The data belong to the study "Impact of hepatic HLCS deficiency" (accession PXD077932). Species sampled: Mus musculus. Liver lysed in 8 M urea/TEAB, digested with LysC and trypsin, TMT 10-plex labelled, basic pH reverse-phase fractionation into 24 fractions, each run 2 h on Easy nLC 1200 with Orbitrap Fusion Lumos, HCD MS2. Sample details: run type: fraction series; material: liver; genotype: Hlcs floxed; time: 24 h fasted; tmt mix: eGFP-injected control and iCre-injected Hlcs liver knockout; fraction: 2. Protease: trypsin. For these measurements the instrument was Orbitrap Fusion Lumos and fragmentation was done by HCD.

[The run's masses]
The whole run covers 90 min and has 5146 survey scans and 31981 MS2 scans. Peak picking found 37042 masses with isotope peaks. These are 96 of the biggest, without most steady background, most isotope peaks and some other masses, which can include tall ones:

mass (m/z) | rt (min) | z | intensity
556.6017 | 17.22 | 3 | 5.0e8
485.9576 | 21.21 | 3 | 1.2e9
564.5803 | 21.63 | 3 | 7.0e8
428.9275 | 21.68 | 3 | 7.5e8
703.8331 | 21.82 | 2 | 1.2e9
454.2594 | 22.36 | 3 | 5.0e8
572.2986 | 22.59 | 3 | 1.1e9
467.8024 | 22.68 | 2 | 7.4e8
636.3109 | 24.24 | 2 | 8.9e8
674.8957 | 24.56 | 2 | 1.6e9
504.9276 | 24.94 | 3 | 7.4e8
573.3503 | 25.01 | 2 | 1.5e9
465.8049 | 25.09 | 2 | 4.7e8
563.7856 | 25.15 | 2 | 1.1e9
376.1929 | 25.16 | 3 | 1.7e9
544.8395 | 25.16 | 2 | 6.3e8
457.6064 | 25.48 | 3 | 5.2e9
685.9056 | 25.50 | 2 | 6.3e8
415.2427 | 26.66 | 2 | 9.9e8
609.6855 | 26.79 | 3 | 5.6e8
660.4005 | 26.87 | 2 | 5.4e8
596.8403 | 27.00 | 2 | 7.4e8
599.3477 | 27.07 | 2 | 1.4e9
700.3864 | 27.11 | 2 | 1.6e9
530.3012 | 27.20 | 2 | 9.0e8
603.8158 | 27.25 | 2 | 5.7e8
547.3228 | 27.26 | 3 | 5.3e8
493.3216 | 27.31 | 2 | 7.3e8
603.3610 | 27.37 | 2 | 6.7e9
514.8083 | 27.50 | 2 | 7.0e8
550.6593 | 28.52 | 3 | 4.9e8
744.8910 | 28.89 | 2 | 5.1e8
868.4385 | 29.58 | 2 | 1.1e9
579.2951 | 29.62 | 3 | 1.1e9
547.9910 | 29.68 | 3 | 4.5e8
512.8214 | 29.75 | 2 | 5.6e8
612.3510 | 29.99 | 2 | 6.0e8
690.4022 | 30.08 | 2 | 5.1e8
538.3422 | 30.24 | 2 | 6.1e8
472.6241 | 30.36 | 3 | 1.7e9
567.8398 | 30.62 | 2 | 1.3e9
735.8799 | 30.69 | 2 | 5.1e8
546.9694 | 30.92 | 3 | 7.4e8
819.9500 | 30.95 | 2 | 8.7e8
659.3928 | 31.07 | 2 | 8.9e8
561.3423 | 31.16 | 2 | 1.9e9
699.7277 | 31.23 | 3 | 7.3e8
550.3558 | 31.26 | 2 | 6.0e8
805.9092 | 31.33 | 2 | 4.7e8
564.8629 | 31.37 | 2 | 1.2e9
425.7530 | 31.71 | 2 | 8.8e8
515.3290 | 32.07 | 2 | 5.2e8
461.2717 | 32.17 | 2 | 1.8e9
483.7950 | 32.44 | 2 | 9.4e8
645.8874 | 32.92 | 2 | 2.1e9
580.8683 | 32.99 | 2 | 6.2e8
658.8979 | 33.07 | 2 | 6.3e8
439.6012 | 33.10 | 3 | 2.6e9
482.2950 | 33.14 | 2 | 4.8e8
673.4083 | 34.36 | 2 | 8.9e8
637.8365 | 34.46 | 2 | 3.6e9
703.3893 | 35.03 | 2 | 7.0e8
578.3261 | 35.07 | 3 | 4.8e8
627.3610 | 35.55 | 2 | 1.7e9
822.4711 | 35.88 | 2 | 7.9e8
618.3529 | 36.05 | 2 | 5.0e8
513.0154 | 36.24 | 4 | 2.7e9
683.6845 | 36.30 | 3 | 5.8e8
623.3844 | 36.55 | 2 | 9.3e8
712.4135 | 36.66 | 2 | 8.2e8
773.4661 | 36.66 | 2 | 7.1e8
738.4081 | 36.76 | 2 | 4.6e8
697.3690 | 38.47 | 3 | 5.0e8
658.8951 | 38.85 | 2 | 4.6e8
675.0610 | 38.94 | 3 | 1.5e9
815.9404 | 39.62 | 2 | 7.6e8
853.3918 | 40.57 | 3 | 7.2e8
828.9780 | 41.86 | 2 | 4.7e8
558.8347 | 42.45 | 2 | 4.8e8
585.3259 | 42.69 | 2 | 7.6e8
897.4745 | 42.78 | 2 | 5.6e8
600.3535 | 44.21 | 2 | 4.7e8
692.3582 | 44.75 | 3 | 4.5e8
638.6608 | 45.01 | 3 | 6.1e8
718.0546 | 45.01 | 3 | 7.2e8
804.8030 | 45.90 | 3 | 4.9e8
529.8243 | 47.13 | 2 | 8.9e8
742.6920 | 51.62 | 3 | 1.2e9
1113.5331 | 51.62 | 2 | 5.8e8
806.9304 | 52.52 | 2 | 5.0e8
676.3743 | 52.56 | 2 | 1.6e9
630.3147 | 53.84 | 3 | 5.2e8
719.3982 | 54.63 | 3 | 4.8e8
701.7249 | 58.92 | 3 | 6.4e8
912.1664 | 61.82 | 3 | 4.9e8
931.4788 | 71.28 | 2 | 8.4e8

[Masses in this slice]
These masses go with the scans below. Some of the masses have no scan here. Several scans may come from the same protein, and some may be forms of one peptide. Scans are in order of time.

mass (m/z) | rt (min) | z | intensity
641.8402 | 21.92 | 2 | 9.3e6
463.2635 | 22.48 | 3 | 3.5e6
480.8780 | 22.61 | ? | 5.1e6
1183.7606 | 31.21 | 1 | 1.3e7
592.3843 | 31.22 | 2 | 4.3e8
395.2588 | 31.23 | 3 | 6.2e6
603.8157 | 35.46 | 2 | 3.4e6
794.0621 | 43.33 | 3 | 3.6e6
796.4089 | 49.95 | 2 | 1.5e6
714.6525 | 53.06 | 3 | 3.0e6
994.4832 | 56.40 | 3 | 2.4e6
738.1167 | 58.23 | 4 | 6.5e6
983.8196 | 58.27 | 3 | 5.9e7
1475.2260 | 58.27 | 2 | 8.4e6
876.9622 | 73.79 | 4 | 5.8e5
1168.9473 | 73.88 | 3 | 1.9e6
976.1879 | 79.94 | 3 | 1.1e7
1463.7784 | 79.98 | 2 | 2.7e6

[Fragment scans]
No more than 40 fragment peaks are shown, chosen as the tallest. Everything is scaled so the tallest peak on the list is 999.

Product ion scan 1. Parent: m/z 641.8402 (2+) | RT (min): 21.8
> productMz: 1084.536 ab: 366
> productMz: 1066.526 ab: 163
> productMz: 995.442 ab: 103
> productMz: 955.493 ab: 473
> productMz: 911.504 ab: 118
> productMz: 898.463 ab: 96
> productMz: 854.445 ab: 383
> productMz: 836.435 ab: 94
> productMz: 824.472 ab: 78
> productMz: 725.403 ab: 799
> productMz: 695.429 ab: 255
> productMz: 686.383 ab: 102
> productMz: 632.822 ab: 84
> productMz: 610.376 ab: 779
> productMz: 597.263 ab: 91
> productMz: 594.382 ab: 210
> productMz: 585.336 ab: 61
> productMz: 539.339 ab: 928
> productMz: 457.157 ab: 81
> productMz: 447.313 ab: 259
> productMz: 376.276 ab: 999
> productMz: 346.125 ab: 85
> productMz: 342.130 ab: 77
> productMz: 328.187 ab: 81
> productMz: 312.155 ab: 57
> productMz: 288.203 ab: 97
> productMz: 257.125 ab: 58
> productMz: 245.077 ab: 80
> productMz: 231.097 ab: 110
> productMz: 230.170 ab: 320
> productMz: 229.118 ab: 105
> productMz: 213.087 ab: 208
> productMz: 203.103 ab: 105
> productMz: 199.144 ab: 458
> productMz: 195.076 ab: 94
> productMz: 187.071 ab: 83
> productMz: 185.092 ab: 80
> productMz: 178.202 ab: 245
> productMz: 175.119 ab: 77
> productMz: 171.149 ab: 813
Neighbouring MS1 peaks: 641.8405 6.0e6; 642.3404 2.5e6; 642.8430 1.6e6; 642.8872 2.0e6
Match: VVETEDAYK(tmt)
How sure: 0.99
Source protein: Ras-related protein Rab-35 (Rab35, Q6PHN9)
Peaks accounted for:
171.15: a2
187.07: int. DA
199.14: b2
203.10: int. ET-28
213.09: int. ET-18
229.12: int. VE
230.17: intact tag
231.10: int. ET
245.08: int. ED
328.19: b3
346.13: int. TED
376.28: y1
539.34: y2
610.38: y3
725.40: y4
836.44: y5-18
854.45: y5
955.49: y6
1066.53: y7-18
1084.54: y7

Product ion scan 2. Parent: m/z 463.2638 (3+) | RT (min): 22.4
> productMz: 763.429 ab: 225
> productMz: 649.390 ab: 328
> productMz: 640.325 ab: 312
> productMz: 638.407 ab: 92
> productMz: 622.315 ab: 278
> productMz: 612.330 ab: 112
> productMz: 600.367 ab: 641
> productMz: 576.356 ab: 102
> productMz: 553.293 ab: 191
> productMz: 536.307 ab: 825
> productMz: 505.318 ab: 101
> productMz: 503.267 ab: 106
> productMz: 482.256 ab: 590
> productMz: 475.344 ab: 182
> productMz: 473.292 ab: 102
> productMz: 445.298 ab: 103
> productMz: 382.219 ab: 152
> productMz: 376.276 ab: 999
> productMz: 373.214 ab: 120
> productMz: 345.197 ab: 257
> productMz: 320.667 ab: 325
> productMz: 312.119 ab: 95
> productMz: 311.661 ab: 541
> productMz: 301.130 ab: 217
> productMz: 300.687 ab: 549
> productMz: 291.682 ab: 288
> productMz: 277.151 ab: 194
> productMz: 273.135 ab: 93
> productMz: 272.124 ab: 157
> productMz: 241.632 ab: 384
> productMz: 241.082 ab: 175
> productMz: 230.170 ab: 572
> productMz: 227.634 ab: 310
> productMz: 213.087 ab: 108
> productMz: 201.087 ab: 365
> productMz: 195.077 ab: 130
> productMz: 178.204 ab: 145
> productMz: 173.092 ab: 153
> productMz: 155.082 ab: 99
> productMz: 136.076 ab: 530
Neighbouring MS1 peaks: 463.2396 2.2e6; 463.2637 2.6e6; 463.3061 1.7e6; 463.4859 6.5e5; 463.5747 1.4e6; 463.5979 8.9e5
Match: (tmt)-DHASVIC(cam)K(tmt)
How sure: 0.99
Source protein: Scavenger receptor cysteine-rich type 1 protein M130 (Cd163, Q2VLH6)
Peaks accounted for:
230.17: intact tag
241.63: b2^2
277.15: b3^2
311.66: b4-18^2
320.67: b4^2
345.20: b1
376.28: y1
482.26: b2
536.31: y2
553.29: b3
612.33: a4
622.32: b4-18
640.33: b4
649.39: y3

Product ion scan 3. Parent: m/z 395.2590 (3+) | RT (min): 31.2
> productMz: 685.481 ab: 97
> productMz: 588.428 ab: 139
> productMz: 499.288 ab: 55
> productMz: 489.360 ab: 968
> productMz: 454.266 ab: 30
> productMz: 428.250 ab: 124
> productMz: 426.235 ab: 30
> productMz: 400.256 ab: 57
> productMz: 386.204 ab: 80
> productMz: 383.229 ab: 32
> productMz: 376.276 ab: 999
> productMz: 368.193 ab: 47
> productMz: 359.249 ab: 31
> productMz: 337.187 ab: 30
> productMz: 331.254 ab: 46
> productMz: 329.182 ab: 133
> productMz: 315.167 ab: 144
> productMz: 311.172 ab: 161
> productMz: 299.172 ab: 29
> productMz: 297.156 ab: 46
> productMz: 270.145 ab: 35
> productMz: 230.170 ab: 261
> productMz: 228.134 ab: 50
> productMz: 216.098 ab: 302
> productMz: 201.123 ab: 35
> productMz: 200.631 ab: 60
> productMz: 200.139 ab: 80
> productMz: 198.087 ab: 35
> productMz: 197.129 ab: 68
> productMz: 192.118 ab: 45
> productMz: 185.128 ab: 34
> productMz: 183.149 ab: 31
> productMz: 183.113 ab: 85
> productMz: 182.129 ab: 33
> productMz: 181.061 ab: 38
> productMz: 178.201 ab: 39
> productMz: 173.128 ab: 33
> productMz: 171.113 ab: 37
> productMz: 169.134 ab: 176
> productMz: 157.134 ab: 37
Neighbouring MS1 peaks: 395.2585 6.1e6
Match: LSQVAPVLK(tmt)
How sure: 0.99
Source protein: Cysteine sulfinic acid decarboxylase (Csad, Q9DBE0)
Peaks accounted for:
169.13: int. PV-28
171.11: int. VA
173.13: a2
183.11: b2-18
197.13: int. PV
198.09: int. SQ-18
200.14: int. QV-28
201.12: b2
216.10: int. SQ
228.13: int. QV
230.17: intact tag
297.16: int. SQV-18
299.17: int. QVA
311.17: b3-18
315.17: int. SQV
329.18: b3
359.25: y1-17
376.28: y1
386.20: int. SQVA
400.26: a4
428.25: b4
489.36: y2
499.29: b5
588.43: y3
685.48: y4

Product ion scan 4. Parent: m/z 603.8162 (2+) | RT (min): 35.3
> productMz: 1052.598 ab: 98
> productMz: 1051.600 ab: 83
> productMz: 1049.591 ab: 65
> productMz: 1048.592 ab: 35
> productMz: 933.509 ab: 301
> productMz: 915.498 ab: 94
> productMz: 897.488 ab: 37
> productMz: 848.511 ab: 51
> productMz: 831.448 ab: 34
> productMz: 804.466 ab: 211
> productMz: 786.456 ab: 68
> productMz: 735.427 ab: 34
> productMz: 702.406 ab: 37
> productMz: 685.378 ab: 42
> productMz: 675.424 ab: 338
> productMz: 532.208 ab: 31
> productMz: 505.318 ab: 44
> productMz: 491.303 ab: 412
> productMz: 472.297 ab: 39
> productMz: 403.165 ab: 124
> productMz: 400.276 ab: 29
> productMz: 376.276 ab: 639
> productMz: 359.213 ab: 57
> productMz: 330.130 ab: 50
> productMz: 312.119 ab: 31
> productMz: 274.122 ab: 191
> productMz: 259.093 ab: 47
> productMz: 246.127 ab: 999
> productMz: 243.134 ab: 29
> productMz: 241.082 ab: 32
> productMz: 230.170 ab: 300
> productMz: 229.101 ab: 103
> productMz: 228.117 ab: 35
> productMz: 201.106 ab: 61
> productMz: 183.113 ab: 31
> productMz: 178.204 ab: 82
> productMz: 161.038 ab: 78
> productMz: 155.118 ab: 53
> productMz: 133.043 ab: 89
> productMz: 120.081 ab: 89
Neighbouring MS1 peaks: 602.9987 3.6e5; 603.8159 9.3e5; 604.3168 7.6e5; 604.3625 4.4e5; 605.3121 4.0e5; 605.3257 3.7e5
Match: C(cam)IEEAIDK(tmt)
How sure: 0.99
Source protein: Glutamine synthetase (Glul, P15105)
Peaks accounted for:
133.04: a1
230.17: intact tag
241.08: int. EE-18
243.13: int. IE
246.13: a2
259.09: int. EE
274.12: b2
312.12: int. EEA-18
330.13: int. EEA
376.28: y1
403.17: b3
491.30: y2
532.21: b4
675.42: y4
786.46: y5-18
804.47: y5
915.50: y6-18
933.51: y6

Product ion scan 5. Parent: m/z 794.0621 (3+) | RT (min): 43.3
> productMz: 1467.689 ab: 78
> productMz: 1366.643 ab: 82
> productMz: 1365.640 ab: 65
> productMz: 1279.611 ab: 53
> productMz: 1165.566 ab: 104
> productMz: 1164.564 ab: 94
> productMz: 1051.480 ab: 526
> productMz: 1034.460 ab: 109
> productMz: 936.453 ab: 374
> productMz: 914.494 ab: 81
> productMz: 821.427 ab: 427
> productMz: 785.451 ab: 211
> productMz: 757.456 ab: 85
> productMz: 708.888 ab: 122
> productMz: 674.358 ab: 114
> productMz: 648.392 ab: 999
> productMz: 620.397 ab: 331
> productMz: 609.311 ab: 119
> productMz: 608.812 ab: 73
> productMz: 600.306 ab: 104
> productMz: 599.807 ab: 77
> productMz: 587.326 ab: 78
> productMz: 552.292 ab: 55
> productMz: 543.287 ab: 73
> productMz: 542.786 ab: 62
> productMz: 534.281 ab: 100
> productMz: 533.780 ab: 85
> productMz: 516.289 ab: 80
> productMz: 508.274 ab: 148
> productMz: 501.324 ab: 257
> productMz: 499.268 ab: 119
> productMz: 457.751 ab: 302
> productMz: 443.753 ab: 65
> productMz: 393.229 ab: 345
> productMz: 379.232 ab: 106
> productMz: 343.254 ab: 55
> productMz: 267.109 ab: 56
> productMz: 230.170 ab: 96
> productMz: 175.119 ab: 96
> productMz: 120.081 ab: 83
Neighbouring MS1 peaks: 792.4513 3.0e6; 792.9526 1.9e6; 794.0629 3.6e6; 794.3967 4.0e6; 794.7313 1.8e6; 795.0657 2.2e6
Match: (tmt)-LTGFHETSNIN(deam)DFSAGVANR
How sure: 0.99
Source protein: Glutamine synthetase (Glul, P15105)
Peaks accounted for:
120.08: immonium F
175.12: y1
230.17: intact tag
267.11: int. HE
343.25: b1
393.23: b5^2
457.75: b6^2
501.32: b3
508.27: b7^2
516.29: y5
542.79: b8-18^2
543.29: b8-18^2 13C
587.33: y6
599.81: b9-18^2
600.31: b9-18^2 13C
608.81: b9^2
620.40: a4
648.39: b4
674.36: y7
757.46: a5
785.45: b5
821.43: y8
914.49: b6
936.45: y9
1034.46: y10-17
1051.48: y10
1164.56: y11
1165.57: y11 13C
1365.64: y13
1366.64: y13 13C

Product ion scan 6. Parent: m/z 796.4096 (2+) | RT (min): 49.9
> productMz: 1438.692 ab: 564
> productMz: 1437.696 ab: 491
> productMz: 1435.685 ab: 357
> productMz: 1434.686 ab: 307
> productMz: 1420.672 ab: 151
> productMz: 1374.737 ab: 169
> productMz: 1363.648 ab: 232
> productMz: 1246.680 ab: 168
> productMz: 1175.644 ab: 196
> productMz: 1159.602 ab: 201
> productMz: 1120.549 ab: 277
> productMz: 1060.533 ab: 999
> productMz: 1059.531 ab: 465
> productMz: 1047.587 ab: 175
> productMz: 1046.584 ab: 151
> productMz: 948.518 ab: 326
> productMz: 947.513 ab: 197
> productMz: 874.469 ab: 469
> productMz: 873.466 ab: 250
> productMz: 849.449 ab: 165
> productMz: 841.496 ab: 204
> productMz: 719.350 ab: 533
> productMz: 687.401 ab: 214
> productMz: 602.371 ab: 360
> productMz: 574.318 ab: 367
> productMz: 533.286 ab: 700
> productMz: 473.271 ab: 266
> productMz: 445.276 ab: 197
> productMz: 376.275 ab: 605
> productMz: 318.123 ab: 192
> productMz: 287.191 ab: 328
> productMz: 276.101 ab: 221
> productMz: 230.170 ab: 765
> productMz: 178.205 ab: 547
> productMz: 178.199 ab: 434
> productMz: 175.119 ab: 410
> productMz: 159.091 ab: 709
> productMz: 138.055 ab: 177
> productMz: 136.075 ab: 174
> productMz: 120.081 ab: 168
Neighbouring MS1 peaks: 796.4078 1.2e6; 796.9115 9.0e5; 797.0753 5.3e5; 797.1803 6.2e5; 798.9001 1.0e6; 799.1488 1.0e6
Match: (tmt)-GWTLADADVVC(cam)R
How sure: 0.99
Source protein: Scavenger receptor cysteine-rich type 1 protein M130 (Cd163, Q2VLH6)
Peaks accounted for:
159.09: immonium W
175.12: y1
230.17: intact tag
287.19: b1
318.12: y2-17
445.28: a2
473.27: b2
533.29: y4
574.32: b3
687.40: b4
719.35: y6
873.47: b6
1059.53: b8

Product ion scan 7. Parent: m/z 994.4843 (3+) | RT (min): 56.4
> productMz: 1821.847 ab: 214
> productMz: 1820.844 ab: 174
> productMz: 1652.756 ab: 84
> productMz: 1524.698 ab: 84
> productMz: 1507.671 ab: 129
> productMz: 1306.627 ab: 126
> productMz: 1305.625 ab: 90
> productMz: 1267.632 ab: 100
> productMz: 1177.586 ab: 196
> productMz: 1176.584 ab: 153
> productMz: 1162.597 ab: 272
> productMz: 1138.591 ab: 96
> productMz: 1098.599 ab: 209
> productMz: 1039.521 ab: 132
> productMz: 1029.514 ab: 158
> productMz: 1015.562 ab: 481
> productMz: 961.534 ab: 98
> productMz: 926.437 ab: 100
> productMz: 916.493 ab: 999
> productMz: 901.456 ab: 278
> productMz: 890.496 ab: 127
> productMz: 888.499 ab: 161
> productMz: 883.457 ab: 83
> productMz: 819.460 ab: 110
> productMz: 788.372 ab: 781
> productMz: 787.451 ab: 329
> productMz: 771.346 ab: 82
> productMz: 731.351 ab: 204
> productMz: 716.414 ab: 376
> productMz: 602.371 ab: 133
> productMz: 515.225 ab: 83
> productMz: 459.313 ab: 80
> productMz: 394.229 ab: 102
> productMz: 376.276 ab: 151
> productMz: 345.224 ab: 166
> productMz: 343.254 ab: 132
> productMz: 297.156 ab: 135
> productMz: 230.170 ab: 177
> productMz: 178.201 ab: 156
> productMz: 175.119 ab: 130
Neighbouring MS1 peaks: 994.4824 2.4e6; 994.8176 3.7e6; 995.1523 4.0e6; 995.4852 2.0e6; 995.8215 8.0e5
Match: (tmt)-ITGTNAEVM(ox)PAQW(diox)EFQIGPC(cam)EGIR
How sure: 0.85
Source protein: Glutamine synthetase (Glul, P15105)
Peaks accounted for:
175.12: y1
230.17: intact tag
297.16: int. PAQ
343.25: b1
345.22: y3
515.23: int. PAQW(diox)
602.37: b4
716.41: b5
731.35: y6
771.35: y7-17
787.45: b6
788.37: y7
888.50: a7
901.46: y8
916.49: b7
1015.56: b8
1029.51: y9
1098.60: b9-64
1162.60: b9
1176.58: y10
1177.59: y10 13C
1305.63: y11
1306.63: y11 13C

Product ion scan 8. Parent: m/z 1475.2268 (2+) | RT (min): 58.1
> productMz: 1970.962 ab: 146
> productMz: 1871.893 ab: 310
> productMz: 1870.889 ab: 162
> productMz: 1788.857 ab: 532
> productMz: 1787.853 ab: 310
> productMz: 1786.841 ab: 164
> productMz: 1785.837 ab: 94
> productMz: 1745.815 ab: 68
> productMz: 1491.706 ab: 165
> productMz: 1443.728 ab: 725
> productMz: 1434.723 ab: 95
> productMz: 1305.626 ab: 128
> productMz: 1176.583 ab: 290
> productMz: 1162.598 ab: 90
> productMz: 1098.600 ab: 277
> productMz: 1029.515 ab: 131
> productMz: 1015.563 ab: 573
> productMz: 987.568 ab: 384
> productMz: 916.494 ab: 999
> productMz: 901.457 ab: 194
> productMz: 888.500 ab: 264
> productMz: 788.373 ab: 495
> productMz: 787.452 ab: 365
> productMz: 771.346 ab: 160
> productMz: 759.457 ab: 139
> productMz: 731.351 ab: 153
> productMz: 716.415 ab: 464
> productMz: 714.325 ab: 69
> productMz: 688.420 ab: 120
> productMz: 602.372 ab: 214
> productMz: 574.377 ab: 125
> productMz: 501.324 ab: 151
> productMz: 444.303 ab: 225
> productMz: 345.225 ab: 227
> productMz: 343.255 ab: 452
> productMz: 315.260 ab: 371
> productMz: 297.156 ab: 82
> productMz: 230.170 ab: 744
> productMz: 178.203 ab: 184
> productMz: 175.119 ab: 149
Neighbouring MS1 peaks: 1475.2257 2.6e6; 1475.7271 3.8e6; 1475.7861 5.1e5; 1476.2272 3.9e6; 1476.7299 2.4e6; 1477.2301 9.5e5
Relative to scan 7, the neutral mass is about 31.99 Da lighter. The peaks in common include scan 7's y1, y3, y6, y7, y8, y9, y10 and y11.
Match: (tmt)-ITGTNAEVM(ox)PAQWEFQIGPC(cam)EGIR
How sure: 0.99
Source protein: Glutamine synthetase (Glul, P15105)
Peaks accounted for:
175.12: y1
230.17: intact tag
297.16: int. PAQ
315.26: a1
343.26: b1
345.23: y3
444.30: b2
501.32: b3
574.38: a4
602.37: b4
688.42: a5
714.33: y6-17
716.42: b5
731.35: y6
759.46: a6
771.35: y7-17
787.45: b6
788.37: y7
888.50: a7
901.46: y8
916.49: b7
987.57: a8
1015.56: b8
1029.52: y9
1098.60: b9-64
1162.60: b9
1176.58: y10
1305.63: y11
1491.71: y12
1787.85: y15
1788.86: y15 13C
1870.89: y16-64
1871.89: y16-64 13C

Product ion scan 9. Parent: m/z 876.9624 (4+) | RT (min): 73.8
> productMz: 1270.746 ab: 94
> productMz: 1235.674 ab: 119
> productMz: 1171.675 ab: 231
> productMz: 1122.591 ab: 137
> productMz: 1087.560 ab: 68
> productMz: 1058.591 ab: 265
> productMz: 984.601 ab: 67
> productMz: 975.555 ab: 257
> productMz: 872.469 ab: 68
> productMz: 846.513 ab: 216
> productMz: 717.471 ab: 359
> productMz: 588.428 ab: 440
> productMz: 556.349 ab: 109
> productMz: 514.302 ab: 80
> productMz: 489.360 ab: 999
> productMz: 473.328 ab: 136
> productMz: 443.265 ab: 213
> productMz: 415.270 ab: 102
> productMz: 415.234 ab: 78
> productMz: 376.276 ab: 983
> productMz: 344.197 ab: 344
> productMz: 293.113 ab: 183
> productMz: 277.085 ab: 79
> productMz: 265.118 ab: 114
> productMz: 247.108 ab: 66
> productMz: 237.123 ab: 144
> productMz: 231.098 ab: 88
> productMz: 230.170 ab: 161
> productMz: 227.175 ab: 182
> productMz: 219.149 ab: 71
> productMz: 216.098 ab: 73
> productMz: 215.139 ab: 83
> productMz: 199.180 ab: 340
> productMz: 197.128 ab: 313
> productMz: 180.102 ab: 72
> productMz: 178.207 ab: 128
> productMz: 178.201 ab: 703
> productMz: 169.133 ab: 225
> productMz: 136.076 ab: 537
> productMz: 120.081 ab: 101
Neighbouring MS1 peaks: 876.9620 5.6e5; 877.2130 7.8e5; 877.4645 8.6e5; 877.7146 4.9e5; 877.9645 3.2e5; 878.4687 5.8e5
Match: IITESLNTSQYTYEIAPVFVLM(ox)EEEVLK(tmt)
How sure: 0.90
Source protein: Cysteine sulfinic acid decarboxylase (Csad, Q9DBE0)
Peaks accounted for:
120.08: immonium F
136.08: immonium Y
169.13: int. PV-28
197.13: int. PV
199.18: a2
215.14: int. IT
216.10: int. NT
227.18: b2
230.17: intact tag
231.10: int. TE
237.12: int. YT-28
247.11: int. YT-18
265.12: int. YT
277.09: int. M(ox)E
293.11: int. YE
344.20: int. PVF
376.28: y1
415.23: int. APVF
443.27: int. PVFV
489.36: y2
556.35: int. PVFVL
588.43: y3
717.47: y4
846.51: y5
872.47: b8
975.56: y6
1058.59: y7-64
1087.56: b10
1122.59: y7
1171.68: y8-64
1235.67: y8
1270.75: y9-64

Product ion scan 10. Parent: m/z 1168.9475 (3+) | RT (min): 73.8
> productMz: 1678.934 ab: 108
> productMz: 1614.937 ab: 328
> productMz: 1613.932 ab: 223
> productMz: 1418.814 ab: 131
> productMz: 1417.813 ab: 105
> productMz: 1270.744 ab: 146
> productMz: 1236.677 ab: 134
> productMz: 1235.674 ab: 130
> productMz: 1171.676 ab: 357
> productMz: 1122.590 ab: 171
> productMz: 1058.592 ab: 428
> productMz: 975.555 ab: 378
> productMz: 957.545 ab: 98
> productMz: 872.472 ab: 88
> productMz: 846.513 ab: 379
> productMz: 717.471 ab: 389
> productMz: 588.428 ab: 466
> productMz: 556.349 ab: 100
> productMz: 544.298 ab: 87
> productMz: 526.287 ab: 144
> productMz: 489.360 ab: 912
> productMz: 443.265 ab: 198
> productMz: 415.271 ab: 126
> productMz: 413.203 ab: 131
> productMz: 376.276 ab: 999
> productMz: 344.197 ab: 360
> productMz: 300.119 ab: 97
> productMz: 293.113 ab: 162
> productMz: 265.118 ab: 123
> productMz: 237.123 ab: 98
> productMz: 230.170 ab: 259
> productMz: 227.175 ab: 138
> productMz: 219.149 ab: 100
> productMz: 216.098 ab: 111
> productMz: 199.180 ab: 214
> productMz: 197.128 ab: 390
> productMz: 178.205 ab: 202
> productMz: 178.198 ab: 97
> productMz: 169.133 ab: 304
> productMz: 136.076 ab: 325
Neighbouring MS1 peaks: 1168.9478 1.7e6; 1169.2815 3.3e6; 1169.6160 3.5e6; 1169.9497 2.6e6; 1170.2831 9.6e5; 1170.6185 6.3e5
The same neutral mass as scan 9, at another charge and at about the same time. Shared peaks include scan 9's y1, y2, y3, y4, y5, y6, y7 and y8.
Match: IITESLNTSQYTYEIAPVFVLM(ox)EEEVLK(tmt)
How sure: 0.90
Source protein: Cysteine sulfinic acid decarboxylase (Csad, Q9DBE0)
Peaks accounted for:
136.08: immonium Y
169.13: int. PV-28
197.13: int. PV
199.18: a2
216.10: int. NT
227.18: b2
230.17: intact tag
237.12: int. YT-28
265.12: int. YT
293.11: int. YE
344.20: int. PVF
376.28: y1
443.27: int. PVFV
489.36: y2
526.29: b5-18
544.30: b5
556.35: int. PVFVL
588.43: y3
717.47: y4
846.51: y5
872.47: b8
957.55: y6-18
975.56: y6
1058.59: y7-64
1122.59: y7
1171.68: y8-64
1235.67: y8
1236.68: y8 13C
1270.74: y9-64
1417.81: y10-64
1418.81: y10-64 13C
1613.93: y12-64
1614.94: y12-64 13C

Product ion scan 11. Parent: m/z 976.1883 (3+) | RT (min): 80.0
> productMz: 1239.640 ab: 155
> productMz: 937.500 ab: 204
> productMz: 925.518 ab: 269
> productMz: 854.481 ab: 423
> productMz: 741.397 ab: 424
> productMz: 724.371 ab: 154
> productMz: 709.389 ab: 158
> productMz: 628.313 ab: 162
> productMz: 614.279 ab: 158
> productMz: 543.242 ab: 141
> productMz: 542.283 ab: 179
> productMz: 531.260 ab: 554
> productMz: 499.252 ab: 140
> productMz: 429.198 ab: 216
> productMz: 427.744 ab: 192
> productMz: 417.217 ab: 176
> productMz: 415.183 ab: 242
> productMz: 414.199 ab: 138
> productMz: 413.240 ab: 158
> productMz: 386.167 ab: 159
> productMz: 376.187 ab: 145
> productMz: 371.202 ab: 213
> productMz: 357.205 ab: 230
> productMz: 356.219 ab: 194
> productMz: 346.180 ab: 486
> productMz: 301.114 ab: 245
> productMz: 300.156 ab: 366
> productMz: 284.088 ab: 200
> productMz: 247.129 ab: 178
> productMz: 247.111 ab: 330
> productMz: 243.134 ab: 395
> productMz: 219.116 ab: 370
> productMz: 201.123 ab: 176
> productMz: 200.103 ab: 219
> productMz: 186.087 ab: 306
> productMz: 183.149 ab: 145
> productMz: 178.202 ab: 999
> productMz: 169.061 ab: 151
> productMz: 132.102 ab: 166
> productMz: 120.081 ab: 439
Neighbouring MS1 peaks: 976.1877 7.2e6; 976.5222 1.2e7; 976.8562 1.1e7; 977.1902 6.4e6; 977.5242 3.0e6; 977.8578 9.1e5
Match: M(ox)VVANPILAQADIDFLLGELELLGQDL
How sure: 0.90
Source protein: Cysteine sulfinic acid decarboxylase (Csad, Q9DBE0)
Peaks accounted for:
120.08: immonium F
132.10: y1
186.09: int. AN
200.10: int. AQ
219.12: a2
243.13: int. EL
247.11: b2
247.13: y2
300.16: int. ADI
301.11: int. GQD
346.18: b3
356.22: int. LEL
376.19: int. IDF
386.17: int. AQAD
413.24: int. LLGE
414.20: y4-18
415.18: y4-17
417.22: b4
429.20: int. GELE
531.26: b5
628.31: b6
724.37: b7-17
741.40: b7
854.48: b8
925.52: b9
1239.64: b12

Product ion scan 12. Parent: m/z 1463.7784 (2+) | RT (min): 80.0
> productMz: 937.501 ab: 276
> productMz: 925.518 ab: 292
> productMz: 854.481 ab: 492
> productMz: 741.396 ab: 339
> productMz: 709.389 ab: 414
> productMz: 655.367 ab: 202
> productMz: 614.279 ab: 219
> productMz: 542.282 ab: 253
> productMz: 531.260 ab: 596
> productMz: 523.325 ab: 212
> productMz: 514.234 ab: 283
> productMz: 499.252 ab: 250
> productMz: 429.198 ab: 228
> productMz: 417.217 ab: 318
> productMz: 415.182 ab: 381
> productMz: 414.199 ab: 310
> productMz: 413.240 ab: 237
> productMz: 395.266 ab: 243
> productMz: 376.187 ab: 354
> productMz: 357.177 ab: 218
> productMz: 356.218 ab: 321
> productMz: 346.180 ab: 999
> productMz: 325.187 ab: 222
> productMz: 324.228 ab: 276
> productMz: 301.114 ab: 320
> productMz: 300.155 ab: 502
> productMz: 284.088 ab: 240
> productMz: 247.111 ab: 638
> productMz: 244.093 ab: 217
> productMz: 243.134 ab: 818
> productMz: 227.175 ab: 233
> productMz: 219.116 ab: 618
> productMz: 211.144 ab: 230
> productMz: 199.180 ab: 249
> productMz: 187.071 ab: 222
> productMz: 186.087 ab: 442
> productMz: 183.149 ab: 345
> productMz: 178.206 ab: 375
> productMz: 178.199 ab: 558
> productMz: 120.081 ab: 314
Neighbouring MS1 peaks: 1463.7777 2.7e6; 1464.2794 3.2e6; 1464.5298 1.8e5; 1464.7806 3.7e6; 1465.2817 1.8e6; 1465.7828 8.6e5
The same neutral mass as scan 11, at another charge and at about the same time. Recurring here: scan 11's b2, b3, b4, b5, b7, b8 and b9.
Match: M(ox)VVANPILAQADIDFLLGELELLGQDL
How sure: 0.90
Source protein: Cysteine sulfinic acid decarboxylase (Csad, Q9DBE0)
Peaks accounted for:
120.08: immonium F
183.15: int. PI-28
186.09: int. AN
187.07: int. AD
199.18: int. IL-28
211.14: int. PI
219.12: a2
227.18: int. IL
243.13: int. EL
244.09: int. QD
247.11: b2
300.16: int. ADI
301.11: int. GQD
324.23: int. PIL
325.19: int. NPI
346.18: b3
356.22: int. LEL
357.18: y3-18
376.19: int. IDF
395.27: int. PILA
413.24: int. LLGE
414.20: y4-18
415.18: y4-17
417.22: b4
429.20: int. GELE
514.23: b5-17
523.33: int. PILAQ
531.26: b5
741.40: b7
854.48: b8
925.52: b9

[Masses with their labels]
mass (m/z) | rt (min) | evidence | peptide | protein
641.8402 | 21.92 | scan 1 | VVETEDAYK(tmt) | Rab35
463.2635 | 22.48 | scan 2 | (tmt)-DHASVIC(cam)K(tmt) | Cd163
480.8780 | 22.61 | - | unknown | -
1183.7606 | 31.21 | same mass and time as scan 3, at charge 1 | LSQVAPVLK(tmt) | Csad
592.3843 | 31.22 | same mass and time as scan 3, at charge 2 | LSQVAPVLK(tmt) | Csad
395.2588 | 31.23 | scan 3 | LSQVAPVLK(tmt) | Csad
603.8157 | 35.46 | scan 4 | C(cam)IEEAIDK(tmt) | Glul
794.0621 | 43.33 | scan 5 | (tmt)-LTGFHETSNIN(deam)DFSAGVANR | Glul
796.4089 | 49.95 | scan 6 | (tmt)-GWTLADADVVC(cam)R | Cd163
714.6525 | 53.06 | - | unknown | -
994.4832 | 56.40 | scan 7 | (tmt)-ITGTNAEVM(ox)PAQW(diox)EFQIGPC(cam)EGIR | Glul
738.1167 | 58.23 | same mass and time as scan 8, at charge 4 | (tmt)-ITGTNAEVM(ox)PAQWEFQIGPC(cam)EGIR | Glul
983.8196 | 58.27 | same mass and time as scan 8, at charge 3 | (tmt)-ITGTNAEVM(ox)PAQWEFQIGPC(cam)EGIR | Glul
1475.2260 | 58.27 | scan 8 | (tmt)-ITGTNAEVM(ox)PAQWEFQIGPC(cam)EGIR | Glul
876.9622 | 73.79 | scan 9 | IITESLNTSQYTYEIAPVFVLM(ox)EEEVLK(tmt) | Csad
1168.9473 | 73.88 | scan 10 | IITESLNTSQYTYEIAPVFVLM(ox)EEEVLK(tmt) | Csad
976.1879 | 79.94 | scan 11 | M(ox)VVANPILAQADIDFLLGELELLGQDL | Csad
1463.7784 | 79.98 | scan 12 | M(ox)VVANPILAQADIDFLLGELELLGQDL | Csad

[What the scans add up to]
- Scans 2 and 6: 2 peptides of Scavenger receptor cysteine-rich type 1 protein M130 (Cd163, Q2VLH6). These scans cover residues 190-197 and 400-411 of its 1121 residues.
- Scans 3, 9, 10, 11 and 12: 3 peptides of Cysteine sulfinic acid decarboxylase (Csad, Q9DBE0). These scans cover residues 106-133, 434-442 and 467-493 of its 493 residues.
- Scans 4, 5, 7 and 8: 3 peptides of Glutamine synthetase (Glul, P15105). These scans cover residues 190-213, 269-276 and 300-319 of its 373 residues.